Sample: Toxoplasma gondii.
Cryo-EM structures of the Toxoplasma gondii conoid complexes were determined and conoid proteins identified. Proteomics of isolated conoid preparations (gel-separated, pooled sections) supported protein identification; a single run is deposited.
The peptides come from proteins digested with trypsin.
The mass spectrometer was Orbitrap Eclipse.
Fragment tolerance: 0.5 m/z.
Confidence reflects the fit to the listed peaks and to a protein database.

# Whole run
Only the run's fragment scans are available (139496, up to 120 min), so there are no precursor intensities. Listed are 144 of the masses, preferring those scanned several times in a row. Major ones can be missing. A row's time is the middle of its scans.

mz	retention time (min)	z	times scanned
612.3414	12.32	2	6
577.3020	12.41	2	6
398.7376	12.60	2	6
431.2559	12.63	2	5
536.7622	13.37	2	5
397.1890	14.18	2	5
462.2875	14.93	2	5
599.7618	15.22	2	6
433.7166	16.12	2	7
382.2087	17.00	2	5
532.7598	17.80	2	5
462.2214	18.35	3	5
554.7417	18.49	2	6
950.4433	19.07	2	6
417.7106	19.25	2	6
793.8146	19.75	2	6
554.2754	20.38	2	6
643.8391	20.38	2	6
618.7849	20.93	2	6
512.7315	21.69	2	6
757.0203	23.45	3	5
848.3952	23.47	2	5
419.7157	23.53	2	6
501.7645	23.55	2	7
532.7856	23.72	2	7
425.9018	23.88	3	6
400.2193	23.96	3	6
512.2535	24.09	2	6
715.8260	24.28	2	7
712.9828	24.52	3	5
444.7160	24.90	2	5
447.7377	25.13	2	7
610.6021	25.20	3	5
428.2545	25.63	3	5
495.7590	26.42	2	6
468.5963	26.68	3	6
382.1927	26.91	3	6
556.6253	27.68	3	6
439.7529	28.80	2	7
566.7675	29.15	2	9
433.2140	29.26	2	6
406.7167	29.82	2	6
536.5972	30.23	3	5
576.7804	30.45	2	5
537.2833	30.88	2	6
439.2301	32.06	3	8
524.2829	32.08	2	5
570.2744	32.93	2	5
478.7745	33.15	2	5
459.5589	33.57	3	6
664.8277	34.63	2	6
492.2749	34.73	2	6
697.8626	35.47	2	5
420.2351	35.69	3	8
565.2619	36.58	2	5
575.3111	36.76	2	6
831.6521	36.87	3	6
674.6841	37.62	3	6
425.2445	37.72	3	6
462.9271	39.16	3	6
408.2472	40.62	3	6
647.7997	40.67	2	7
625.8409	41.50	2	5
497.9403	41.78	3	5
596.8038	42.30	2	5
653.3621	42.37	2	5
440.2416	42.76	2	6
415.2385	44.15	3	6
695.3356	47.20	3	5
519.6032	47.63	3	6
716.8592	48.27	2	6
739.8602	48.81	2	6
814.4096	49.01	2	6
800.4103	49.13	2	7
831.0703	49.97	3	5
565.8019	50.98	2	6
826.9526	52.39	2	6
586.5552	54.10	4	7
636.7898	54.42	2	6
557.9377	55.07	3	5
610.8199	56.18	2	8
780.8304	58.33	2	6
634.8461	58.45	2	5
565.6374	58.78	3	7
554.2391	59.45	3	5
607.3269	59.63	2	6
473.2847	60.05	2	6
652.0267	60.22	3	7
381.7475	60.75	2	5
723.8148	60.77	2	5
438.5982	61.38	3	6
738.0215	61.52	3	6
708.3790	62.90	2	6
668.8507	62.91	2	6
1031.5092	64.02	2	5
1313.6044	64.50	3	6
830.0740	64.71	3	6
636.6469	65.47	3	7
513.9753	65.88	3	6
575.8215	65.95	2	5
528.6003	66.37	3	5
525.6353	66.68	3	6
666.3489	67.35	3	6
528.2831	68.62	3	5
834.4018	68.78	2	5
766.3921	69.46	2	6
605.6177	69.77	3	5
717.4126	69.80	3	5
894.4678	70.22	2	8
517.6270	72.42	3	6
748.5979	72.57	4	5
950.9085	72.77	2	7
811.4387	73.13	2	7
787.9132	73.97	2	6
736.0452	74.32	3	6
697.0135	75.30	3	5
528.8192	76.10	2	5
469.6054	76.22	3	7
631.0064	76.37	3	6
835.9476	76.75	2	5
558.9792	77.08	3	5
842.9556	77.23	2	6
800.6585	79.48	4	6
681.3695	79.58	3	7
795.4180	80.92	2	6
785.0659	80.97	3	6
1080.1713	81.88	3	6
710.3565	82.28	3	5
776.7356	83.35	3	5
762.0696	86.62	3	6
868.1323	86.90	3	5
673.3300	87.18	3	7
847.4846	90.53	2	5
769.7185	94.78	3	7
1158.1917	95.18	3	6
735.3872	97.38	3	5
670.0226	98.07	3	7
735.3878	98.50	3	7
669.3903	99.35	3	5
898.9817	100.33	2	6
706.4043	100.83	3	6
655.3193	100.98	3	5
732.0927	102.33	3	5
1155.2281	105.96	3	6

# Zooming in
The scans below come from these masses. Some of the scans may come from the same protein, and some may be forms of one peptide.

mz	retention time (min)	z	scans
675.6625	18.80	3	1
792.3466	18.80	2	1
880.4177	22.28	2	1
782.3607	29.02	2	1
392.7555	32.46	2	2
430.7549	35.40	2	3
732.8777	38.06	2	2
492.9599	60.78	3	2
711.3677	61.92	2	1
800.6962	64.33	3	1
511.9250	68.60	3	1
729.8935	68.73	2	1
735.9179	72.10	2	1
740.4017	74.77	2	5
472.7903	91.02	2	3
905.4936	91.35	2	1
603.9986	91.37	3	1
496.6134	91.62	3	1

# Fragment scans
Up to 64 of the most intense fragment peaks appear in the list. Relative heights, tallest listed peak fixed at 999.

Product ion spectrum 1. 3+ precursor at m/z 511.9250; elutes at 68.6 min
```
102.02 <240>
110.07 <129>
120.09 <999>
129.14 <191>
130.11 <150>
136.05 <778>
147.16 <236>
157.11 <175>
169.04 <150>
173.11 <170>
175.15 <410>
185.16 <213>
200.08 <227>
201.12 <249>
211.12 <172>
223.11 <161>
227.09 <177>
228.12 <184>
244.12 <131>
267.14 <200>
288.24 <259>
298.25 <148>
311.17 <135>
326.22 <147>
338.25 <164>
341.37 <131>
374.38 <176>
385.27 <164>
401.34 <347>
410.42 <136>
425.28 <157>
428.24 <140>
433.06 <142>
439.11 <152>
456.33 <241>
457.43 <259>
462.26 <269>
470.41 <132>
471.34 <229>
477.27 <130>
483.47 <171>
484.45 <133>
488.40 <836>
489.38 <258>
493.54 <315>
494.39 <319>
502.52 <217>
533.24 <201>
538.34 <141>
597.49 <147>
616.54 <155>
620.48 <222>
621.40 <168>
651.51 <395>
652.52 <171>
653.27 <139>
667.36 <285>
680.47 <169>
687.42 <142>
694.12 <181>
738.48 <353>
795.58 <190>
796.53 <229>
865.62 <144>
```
Assignments: -
Putative IDs: unidentified

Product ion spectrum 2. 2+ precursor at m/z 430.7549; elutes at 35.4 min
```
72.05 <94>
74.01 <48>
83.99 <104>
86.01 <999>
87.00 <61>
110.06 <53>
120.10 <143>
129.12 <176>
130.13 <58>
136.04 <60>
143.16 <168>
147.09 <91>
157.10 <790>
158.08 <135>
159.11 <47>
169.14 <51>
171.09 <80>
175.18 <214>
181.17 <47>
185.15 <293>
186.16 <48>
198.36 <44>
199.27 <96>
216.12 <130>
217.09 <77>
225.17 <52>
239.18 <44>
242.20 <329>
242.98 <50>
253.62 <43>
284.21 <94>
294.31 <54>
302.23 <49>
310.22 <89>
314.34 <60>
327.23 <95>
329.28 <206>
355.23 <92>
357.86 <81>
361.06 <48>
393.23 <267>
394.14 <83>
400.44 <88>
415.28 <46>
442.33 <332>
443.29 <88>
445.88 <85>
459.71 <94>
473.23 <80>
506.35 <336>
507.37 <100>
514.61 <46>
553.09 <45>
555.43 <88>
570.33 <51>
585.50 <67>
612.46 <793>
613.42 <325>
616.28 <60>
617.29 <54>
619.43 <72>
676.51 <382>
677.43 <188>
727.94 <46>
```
Assignments: L/I immonium = 86.01 | a2 = 157.10 | y1 = 175.18 | b2 = 185.15 | b3 = 242.20 | y5 2+ = 310.22 | b4 = 355.23 | y3 = 393.23 | y3 M+1 = 394.14 | y4 = 506.35 | y4 M+1 = 507.37 | y5 = 619.43 | y6 = 676.51 | y6 M+1 = 677.43
Putative IDs:
* ALGLIAM(+15.99)R	0.99

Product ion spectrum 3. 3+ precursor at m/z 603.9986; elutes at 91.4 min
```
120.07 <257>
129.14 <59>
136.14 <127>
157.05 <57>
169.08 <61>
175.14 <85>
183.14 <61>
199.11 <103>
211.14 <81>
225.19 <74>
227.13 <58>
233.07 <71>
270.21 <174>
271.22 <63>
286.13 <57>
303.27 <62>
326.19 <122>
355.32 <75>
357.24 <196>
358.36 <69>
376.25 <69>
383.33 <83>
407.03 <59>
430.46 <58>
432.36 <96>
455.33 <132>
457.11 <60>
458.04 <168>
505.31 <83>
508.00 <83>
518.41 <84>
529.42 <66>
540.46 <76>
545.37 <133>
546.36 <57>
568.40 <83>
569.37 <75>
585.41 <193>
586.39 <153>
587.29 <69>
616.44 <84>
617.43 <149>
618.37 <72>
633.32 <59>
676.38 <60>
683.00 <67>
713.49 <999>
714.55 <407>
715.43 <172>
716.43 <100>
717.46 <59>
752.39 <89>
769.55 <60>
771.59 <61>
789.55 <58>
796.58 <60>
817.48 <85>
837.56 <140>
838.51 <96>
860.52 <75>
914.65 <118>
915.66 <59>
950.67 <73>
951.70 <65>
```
Assignments: a2 = 129.14 | y1 = 175.14 | b3 = 270.21 | y2 = 303.27 | y6 2+ = 357.24 | b4 = 383.33 | y3 = 432.36 | b10-H2O 2+ = 540.46 | y4 = 545.37 | y4 M+1 = 546.36 | y5 = 616.44 | y6 = 713.49 | b8 = 837.56 | b8 M+1 = 838.51 | y7 = 860.52 | b9 = 950.67
Putative IDs:
* VGILPLDELM(+15.99)PALEQR	0.99

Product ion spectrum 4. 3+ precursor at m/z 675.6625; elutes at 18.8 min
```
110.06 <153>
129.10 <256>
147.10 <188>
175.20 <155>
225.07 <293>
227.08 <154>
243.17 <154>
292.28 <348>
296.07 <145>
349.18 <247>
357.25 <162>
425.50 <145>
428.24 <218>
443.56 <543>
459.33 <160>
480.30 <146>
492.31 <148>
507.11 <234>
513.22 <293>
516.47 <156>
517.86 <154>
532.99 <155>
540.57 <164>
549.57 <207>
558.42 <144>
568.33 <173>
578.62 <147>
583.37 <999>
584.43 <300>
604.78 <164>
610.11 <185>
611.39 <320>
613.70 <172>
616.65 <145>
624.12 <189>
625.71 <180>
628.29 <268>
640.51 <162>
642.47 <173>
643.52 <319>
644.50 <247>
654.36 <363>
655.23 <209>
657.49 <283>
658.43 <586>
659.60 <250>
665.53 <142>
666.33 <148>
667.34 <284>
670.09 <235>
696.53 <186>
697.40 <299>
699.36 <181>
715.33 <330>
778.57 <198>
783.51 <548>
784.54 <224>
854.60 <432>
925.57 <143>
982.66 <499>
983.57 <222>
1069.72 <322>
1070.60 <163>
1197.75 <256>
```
Assignments: H immonium = 110.06 | y1 = 175.20 | b2 = 225.07 | y5 2+ = 292.28 | b3 = 296.07 | y3 = 349.18 | b10 2+ = 443.56 | y5 = 583.37 | y5 M+1 = 584.43 | b7 = 628.29 | b16 2+ = 665.53 | precursor-H2O 3+ = 670.09 | y6 = 696.53 | b8-H2O = 697.40 | y15 2+ = 699.36 | b8 = 715.33 | y17 2+ = 778.57 | y7 = 783.51 | y7 M+1 = 784.54 | y8 = 854.60 | y9 = 925.57 | y10 = 982.66 | y10 M+1 = 983.57 | y11 = 1069.72 | y11 M+1 = 1070.60 | y13 = 1197.75
Putative IDs:
* SHASSSASLGASGAASLPHSSR	0.99

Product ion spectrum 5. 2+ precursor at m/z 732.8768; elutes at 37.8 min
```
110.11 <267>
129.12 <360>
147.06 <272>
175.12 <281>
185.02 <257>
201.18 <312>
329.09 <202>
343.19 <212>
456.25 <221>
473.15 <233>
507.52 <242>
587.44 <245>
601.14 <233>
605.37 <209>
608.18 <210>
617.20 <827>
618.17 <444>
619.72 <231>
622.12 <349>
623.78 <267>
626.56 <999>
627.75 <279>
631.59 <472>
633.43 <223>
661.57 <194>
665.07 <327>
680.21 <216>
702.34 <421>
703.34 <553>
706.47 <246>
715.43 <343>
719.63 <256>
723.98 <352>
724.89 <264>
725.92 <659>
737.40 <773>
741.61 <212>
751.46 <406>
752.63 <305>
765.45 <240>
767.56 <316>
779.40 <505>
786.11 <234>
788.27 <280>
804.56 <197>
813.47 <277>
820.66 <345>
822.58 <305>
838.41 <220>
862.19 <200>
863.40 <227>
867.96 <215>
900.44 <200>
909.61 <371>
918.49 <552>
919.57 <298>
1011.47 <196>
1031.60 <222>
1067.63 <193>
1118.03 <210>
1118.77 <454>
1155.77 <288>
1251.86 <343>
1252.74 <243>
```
Assignments: y1 = 175.12 | y13 2+ = 626.56 | y6-NH3 = 633.43 | precursor-H2O 2+ = 723.98 | y7 = 751.46 | y8-H2O = 804.56 | y8 = 822.58 | y9 = 909.61 | y11 = 1067.63 | y13 = 1251.86 | y13 M+1 = 1252.74
Putative IDs:
* GGVPSGTSATGIAYAR	0.90

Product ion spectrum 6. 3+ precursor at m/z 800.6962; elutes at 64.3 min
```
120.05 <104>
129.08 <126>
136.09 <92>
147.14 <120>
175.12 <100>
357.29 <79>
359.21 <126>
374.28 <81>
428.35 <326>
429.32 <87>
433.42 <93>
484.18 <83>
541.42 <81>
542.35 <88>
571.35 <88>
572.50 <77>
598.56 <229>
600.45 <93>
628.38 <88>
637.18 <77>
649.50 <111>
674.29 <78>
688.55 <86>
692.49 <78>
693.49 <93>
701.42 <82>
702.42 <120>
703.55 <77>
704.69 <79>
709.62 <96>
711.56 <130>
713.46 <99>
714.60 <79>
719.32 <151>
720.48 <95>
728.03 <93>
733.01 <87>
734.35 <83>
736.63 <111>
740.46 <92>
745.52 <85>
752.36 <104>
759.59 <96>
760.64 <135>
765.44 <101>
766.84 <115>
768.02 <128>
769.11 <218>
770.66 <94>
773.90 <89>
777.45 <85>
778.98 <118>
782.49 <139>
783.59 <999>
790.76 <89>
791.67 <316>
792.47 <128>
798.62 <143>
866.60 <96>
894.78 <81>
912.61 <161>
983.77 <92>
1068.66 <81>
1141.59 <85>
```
Assignments: -
Putative IDs: unassigned

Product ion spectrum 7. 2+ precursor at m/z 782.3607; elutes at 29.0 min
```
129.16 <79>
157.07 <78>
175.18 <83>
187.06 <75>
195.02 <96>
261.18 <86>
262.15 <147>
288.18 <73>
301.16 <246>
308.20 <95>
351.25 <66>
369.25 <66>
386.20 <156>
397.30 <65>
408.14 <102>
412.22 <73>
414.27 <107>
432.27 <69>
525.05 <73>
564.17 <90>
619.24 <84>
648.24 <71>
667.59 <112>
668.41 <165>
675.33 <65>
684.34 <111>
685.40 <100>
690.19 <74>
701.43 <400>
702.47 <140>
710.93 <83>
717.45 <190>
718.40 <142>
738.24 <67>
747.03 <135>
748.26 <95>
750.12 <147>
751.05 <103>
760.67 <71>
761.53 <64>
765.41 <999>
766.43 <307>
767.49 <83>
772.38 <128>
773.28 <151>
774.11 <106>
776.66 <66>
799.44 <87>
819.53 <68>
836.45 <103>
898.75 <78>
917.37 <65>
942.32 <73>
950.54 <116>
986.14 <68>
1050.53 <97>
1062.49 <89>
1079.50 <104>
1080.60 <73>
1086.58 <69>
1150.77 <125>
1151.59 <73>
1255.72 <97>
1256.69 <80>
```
Assignments: y1-H2O = 129.16 | b2 = 187.06 | y2 = 261.18 | b3 = 301.16 | a4 = 386.20 | b4-NH3 = 397.30 | y3 = 408.14 | b4 = 414.27 | y5 = 668.41 | y13 2+ = 747.03 | y6 = 765.41 | y6 M+1 = 766.43 | precursor-H2O 2+ = 773.28 | b8 = 799.44 | y7-NH3 = 819.53 | y7 = 836.45 | y8 = 950.54 | y9-NH3 = 1062.49 | y9 = 1079.50 | y9 M+1 = 1080.60
Putative IDs:
* ADNLAENAPPYM(+15.99)NK	0.99

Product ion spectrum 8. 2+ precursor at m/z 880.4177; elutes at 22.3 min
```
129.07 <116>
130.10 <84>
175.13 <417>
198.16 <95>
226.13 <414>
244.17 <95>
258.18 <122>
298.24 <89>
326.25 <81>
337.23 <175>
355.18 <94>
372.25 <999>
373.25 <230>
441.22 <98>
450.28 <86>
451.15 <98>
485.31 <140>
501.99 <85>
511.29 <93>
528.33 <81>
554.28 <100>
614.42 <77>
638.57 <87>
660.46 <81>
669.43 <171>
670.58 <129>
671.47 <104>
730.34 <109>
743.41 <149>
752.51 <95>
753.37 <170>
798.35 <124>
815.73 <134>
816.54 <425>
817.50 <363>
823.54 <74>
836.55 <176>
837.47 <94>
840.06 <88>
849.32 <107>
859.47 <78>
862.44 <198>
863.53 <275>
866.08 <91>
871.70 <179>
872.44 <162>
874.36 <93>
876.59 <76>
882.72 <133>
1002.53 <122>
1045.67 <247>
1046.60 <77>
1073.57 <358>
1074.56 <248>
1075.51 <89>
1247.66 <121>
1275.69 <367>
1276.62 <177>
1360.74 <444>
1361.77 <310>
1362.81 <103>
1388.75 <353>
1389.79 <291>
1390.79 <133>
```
Assignments: -
Putative IDs: no peptide assigned

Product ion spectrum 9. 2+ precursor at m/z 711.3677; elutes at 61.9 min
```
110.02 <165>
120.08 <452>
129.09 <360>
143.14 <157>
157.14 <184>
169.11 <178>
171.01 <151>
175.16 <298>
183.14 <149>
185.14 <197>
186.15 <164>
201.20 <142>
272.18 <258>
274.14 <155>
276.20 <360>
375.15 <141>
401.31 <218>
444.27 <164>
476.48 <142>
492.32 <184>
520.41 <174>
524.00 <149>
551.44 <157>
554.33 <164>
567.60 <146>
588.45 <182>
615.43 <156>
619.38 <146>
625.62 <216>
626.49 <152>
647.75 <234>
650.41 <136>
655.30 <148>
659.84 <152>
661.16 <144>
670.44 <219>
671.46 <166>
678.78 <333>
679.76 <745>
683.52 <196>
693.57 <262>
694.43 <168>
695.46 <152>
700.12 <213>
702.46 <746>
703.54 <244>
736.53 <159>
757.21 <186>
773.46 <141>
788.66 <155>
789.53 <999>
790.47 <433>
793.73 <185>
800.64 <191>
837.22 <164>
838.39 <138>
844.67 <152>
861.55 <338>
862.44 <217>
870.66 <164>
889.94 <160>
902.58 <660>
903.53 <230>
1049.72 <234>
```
Assignments: F immonium = 120.08 | a2 = 129.09 | b2 = 157.14 | y1 = 175.16 | b3 = 272.18 | y2 = 276.20 | a5 = 492.32 | b5 = 520.41 | b6-H2O = 615.43 | y7 = 789.53 | y7 M+1 = 790.47 | y8 = 902.58 | y8 M+1 = 903.53 | y9 = 1049.72
Putative IDs:
* VGDTFISPTLDTR	0.99

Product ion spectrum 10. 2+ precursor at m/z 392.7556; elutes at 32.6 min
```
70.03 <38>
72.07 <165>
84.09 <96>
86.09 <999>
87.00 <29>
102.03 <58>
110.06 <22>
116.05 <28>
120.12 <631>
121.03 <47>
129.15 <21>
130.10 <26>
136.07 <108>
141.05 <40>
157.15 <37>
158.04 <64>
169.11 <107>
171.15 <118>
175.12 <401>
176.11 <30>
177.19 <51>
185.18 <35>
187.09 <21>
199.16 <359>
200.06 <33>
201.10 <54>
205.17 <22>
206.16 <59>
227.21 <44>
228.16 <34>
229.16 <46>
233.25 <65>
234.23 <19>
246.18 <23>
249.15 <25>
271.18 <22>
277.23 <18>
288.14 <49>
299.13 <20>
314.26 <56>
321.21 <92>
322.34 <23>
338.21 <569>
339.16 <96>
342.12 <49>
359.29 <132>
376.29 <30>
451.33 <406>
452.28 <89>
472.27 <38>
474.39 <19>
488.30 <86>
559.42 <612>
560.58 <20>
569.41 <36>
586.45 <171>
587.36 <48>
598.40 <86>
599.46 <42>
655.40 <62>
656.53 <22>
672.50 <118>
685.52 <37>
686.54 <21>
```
Assignments: L/I immonium = 86.09 | y1-H2O = 157.15 | a2 = 171.15 | y1 = 175.12 | b2 = 199.16 | y2-NH3 = 271.18 | y2 = 288.14 | y3 = 359.29 | y4 = 472.27 | y5-NH3 = 569.41 | y5 = 586.45 | y5 M+1 = 587.36 | y6 = 685.52 | y6 M+1 = 686.54
Putative IDs:
* VVNLAIR	0.99

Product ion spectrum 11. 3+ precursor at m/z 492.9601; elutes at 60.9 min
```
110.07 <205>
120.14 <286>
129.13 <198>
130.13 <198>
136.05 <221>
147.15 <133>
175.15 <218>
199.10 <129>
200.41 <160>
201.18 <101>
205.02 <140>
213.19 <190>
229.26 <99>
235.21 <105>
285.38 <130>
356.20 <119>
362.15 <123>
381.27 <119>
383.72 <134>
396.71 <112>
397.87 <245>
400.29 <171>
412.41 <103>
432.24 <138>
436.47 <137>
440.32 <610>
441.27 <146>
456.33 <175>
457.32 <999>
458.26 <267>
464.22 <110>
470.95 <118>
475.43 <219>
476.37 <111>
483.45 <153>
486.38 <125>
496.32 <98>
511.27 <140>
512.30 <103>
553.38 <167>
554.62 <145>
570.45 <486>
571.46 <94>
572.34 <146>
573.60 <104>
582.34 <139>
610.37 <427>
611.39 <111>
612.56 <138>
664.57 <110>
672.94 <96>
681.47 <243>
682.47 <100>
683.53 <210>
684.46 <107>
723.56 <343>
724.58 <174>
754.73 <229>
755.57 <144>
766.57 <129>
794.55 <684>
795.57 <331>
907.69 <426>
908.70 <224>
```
Assignments: y1 = 175.15 | y4 2+ = 229.26 | b7 2+ = 397.87 | y3 = 400.29 | y4-NH3 = 440.32 | y4-NH3 M+1 = 441.27 | y4 = 457.32 | y4 M+1 = 458.26 | b4 or b9 2+ = 511.27 | y5-NH3 = 553.38 | y5 = 570.45 | y5 M+1 = 571.46 | b5 = 610.37 | b5 M+1 = 611.39 | y6 = 683.53 | y6 M+1 = 684.46 | b6 = 723.56 | b6 M+1 = 724.58 | b7 = 794.55 | b7 M+1 = 795.57 | b8 = 907.69 | b8 M+1 = 908.70
Putative IDs:
* RQPEVLALLGPQR	0.99

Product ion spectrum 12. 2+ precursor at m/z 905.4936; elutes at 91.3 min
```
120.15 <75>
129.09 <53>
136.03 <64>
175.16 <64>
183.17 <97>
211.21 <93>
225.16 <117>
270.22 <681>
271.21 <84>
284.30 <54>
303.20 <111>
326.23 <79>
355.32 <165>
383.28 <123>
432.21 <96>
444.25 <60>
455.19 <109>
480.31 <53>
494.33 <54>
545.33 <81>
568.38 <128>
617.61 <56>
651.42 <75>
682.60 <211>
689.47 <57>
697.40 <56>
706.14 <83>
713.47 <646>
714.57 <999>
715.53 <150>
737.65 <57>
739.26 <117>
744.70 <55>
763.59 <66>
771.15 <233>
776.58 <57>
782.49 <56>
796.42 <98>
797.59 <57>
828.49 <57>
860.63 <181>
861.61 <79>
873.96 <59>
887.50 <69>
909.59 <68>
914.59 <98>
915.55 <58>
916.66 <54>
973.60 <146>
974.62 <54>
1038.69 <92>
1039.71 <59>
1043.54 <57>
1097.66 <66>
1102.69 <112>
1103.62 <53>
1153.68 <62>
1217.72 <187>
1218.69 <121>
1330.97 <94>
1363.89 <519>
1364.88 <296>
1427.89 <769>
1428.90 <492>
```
Same neutral mass as scan 3, in a different charge state and at about the same time. Recurring here: that scan's b3, b4, y1, y2, y3, y4, y6 and y7.
Assignments: a2 = 129.09 | y1 = 175.16 | b3 = 270.22 | y2 = 303.20 | a4 = 355.32 | b4 = 383.28 | y3 = 432.21 | b5 = 480.31 | y4 = 545.33 | y6 = 713.47 | y12 2+ = 714.57 | y13 2+ = 771.15 | y7 = 860.63 | y7 M+1 = 861.61 | y8 = 973.60 | y8 M+1 = 974.62 | b10 = 1097.66 | y9 = 1102.69 | y9 M+1 = 1103.62 | y10 = 1217.72 | y10 M+1 = 1218.69 | y11 = 1330.97 | y12 = 1427.89 | y12 M+1 = 1428.90
Putative IDs:
* VGILPLDELM(+15.99)PALEQR	0.99

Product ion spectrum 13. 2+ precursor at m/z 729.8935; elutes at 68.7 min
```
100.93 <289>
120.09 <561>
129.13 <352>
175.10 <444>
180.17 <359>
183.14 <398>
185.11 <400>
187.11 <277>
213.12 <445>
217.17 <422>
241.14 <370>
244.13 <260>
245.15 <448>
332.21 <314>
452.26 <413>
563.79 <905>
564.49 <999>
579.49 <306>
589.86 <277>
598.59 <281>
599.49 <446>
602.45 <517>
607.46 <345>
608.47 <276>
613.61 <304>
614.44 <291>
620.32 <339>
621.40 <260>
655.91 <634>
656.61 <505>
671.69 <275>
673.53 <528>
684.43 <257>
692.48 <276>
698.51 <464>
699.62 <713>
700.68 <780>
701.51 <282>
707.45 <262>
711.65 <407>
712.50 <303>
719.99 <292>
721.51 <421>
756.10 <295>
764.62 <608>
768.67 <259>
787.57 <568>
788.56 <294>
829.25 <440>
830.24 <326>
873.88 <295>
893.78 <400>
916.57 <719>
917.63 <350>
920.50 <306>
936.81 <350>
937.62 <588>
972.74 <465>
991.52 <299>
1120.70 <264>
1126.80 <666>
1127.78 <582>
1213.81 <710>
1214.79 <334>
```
Assignments: y1 = 175.10 | a2 = 217.17 | b2 = 245.15 | b3 = 332.21 | y11-H2O 2+ = 598.59 | y5 = 602.45 | y11 2+ = 607.46 | y12 2+ = 655.91 | y6 = 673.53 | y7 = 787.57 | y7 M+1 = 788.56 | y8 = 916.57 | y8 M+1 = 917.63 | y10 = 1126.80 | y10 M+1 = 1127.78 | y11 = 1213.81 | y11 M+1 = 1214.79
Putative IDs:
* FPSPLENASVLQR selected as M+1	0.99

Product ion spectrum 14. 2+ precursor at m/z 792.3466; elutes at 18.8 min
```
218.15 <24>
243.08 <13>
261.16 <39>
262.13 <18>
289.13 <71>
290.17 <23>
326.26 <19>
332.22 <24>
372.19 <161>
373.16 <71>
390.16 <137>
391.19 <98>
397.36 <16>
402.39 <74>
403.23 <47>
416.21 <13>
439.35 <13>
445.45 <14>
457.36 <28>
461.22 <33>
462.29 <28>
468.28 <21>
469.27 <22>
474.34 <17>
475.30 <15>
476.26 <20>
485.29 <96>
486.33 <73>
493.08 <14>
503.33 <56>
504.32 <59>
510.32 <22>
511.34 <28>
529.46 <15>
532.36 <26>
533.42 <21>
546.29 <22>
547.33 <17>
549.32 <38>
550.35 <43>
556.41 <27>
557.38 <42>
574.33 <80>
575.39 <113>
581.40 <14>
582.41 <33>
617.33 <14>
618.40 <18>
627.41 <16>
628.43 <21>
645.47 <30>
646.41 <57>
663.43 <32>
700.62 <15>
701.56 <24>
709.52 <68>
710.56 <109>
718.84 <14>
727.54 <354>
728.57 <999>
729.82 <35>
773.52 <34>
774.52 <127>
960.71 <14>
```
Assignments: -
Putative IDs: no confident match

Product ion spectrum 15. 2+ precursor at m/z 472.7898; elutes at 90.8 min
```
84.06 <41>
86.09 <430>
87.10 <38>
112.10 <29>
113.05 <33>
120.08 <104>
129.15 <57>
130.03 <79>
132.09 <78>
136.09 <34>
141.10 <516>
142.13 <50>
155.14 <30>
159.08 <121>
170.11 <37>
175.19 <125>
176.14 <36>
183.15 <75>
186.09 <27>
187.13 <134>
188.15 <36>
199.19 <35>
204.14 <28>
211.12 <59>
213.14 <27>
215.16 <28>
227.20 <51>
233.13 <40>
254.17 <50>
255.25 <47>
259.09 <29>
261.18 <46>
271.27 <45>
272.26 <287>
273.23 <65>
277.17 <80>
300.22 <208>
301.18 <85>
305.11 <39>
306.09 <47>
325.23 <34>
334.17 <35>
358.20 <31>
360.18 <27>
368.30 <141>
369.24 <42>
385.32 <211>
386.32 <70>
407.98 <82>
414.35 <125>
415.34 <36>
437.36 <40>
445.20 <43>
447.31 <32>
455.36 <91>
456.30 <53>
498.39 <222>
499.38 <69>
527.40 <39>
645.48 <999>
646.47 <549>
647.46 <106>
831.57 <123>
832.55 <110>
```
Assignments: F immonium = 120.08 | W immonium = 159.08 | y1 = 175.19 | y2-NH3 = 271.27 | a2 = 272.26 | b2 = 300.22 | y3-NH3 = 368.30 | y3-NH3 M+1 = 369.24 | y3 = 385.32 | y3 M+1 = 386.32 | b3 = 447.31 | y4 = 498.39 | y4 M+1 = 499.38 | y5 = 645.48 | y5 M+1 = 646.47 | y6 = 831.57
Putative IDs:
* LWFLPLR	0.95

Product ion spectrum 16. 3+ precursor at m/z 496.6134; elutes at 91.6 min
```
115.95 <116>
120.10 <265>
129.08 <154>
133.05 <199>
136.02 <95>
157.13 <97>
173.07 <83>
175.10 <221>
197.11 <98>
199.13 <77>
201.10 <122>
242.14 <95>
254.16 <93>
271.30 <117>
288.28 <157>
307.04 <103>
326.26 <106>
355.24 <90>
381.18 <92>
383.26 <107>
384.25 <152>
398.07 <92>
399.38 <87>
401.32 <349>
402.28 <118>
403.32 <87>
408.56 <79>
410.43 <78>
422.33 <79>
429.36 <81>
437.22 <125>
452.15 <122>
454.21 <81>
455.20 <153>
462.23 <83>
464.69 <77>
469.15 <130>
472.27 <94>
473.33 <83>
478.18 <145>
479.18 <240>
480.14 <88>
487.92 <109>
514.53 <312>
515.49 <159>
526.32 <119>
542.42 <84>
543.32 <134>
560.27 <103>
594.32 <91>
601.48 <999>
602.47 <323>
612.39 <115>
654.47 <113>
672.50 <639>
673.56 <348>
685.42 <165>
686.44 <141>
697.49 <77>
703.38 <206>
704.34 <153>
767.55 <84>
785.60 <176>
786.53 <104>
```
Assignments: y1-H2O = 157.13 | y1 = 175.10 | b2 = 242.14 | y2 = 288.28 | b3-NH3 = 326.26 | y3 = 401.32 | y3 M+1 = 402.28 | b7 2+ = 408.56 | b4 = 472.27 | b9 2+ = 487.92 | y4 = 514.53 | b5-NH3 = 526.32 | b5 = 543.32 | y5 = 601.48 | y5 M+1 = 602.47 | y6 = 672.50 | y6 M+1 = 673.56 | b6 = 703.38 | y7 = 785.60 | y7 M+1 = 786.53
Putative IDs:
* QLTEAC(+57.02)LASLLLR	0.99

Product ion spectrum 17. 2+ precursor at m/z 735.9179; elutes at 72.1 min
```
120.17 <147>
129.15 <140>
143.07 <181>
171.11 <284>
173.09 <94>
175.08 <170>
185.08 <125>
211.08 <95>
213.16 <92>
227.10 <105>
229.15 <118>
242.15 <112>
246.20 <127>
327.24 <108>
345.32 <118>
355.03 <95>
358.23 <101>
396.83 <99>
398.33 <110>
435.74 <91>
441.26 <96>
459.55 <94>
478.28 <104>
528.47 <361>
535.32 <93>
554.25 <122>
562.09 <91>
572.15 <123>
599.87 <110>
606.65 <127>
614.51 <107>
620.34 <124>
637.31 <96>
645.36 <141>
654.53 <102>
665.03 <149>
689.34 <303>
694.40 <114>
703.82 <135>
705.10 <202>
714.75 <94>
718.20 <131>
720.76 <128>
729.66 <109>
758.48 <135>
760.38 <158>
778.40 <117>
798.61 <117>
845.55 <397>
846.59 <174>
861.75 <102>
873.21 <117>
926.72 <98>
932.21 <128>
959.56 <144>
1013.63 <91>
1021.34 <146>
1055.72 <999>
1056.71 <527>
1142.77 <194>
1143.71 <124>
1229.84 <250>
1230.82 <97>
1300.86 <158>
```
Assignments: a2 = 143.07 | b2 = 171.11 | y1 = 175.08 | b3 = 242.15 | b5-H2O = 398.33 | y10 2+ = 528.47 | y11 2+ = 572.15 | y6 = 645.36 | y7 = 758.48 | y8 = 845.55 | y8 M+1 = 846.59 | y10 = 1055.72 | y10 M+1 = 1056.71 | y11 = 1142.77 | y11 M+1 = 1143.71 | y12 = 1229.84 | y12 M+1 = 1230.82 | y13 = 1300.86
Putative IDs:
* VAASSPLSLNVLSGR	0.99

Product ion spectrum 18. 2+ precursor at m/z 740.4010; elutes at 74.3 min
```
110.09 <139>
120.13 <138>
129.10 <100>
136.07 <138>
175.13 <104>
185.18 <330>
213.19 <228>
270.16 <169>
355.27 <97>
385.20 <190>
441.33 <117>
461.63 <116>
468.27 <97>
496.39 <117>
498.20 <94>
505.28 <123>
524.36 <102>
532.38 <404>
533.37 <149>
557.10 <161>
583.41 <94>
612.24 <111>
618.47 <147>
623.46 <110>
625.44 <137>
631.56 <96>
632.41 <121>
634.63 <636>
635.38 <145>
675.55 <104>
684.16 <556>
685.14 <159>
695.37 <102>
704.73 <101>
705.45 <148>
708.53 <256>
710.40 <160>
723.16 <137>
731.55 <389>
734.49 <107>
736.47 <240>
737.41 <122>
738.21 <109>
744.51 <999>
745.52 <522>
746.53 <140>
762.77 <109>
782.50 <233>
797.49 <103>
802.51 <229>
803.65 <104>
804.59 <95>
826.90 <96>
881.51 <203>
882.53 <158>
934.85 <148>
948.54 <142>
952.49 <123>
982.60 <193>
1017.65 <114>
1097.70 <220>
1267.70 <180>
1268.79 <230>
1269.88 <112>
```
Assignments: H immonium = 110.09 | F immonium = 120.13 | a2 = 185.18 | b2 = 213.19 | b3 = 270.16 | a4 = 355.27 | y3 = 385.20 | y7 2+ = 441.33 | b5 = 498.20 | y4 = 532.38 | y4 M+1 = 533.37 | y11 2+ = 634.63 | y12 2+ = 684.16 | precursor-H2O 2+ = 731.55 | b7 = 736.47 | b7 M+1 = 737.41 | y6 = 744.51 | y6 M+1 = 745.52 | y7 = 881.51 | b9 = 948.54 | y8 = 982.60 | y9 = 1097.70 | y11 = 1267.70
Putative IDs:
* LVGLDTHPDFPRL	0.99

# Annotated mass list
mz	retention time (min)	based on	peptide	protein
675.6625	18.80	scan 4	SHASSSASLGASGAASLPHSSR	Lipase maturation factor 2 (A0A125YYE1)
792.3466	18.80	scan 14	unlabelled	-
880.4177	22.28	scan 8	unlabelled	-
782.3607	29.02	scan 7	ADNLAENAPPYM(+15.99)NK	Exonuclease 1 (S8G5D9)
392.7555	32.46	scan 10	VVNLAIR	Lipase maturation factor 2 (A0A125YYE1)
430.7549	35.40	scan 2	ALGLIAM(+15.99)R	Exonuclease 1 (S8G5D9)
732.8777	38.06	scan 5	GGVPSGTSATGIAYAR	OTU family cysteine protease (S8GF61)
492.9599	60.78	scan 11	RQPEVLALLGPQR	Lipase maturation factor 2 (A0A125YYE1)
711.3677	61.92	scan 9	VGDTFISPTLDTR	OTU family cysteine protease (S8GF61)
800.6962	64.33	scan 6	unlabelled	-
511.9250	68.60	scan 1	unlabelled	-
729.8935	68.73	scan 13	FPSPLENASVLQR selected as M+1	Lipase maturation factor 2 (A0A125YYE1)
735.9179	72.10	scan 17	VAASSPLSLNVLSGR	OTU family cysteine protease (S8GF61)
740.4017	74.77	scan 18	LVGLDTHPDFPRL	Exonuclease 1 (S8G5D9)
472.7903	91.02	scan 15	LWFLPLR	Lipase maturation factor 2 (A0A125YYE1)
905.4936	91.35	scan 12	VGILPLDELM(+15.99)PALEQR	Lipase maturation factor 2 (A0A125YYE1)
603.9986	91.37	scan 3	VGILPLDELM(+15.99)PALEQR	Lipase maturation factor 2 (A0A125YYE1)
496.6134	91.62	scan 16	QLTEAC(+57.02)LASLLLR	Exonuclease 1 (S8G5D9)

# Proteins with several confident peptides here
- Scans 2, 7, 16 and 18: 4 peptides of Exonuclease 1 (TGME49_212250, S8G5D9). These scans cover residues 376-383, 468-481, 615-627 and 755-767 of its 767 residues.
- Scans 3, 4, 10, 11, 12, 13 and 15: 6 peptides of Lipase maturation factor 2 (TGME49_222410, A0A125YYE1). These scans cover residues 57-78, 157-172, 414-426, 552-558, 562-568 and 602-614 of its 709 residues.
- Scans 5, 9 and 17: 3 peptides of OTU family cysteine protease (TGME49_243430, S8GF61). These scans cover residues 1016-1028, 1048-1062 and 1318-1333 of its 1395 residues.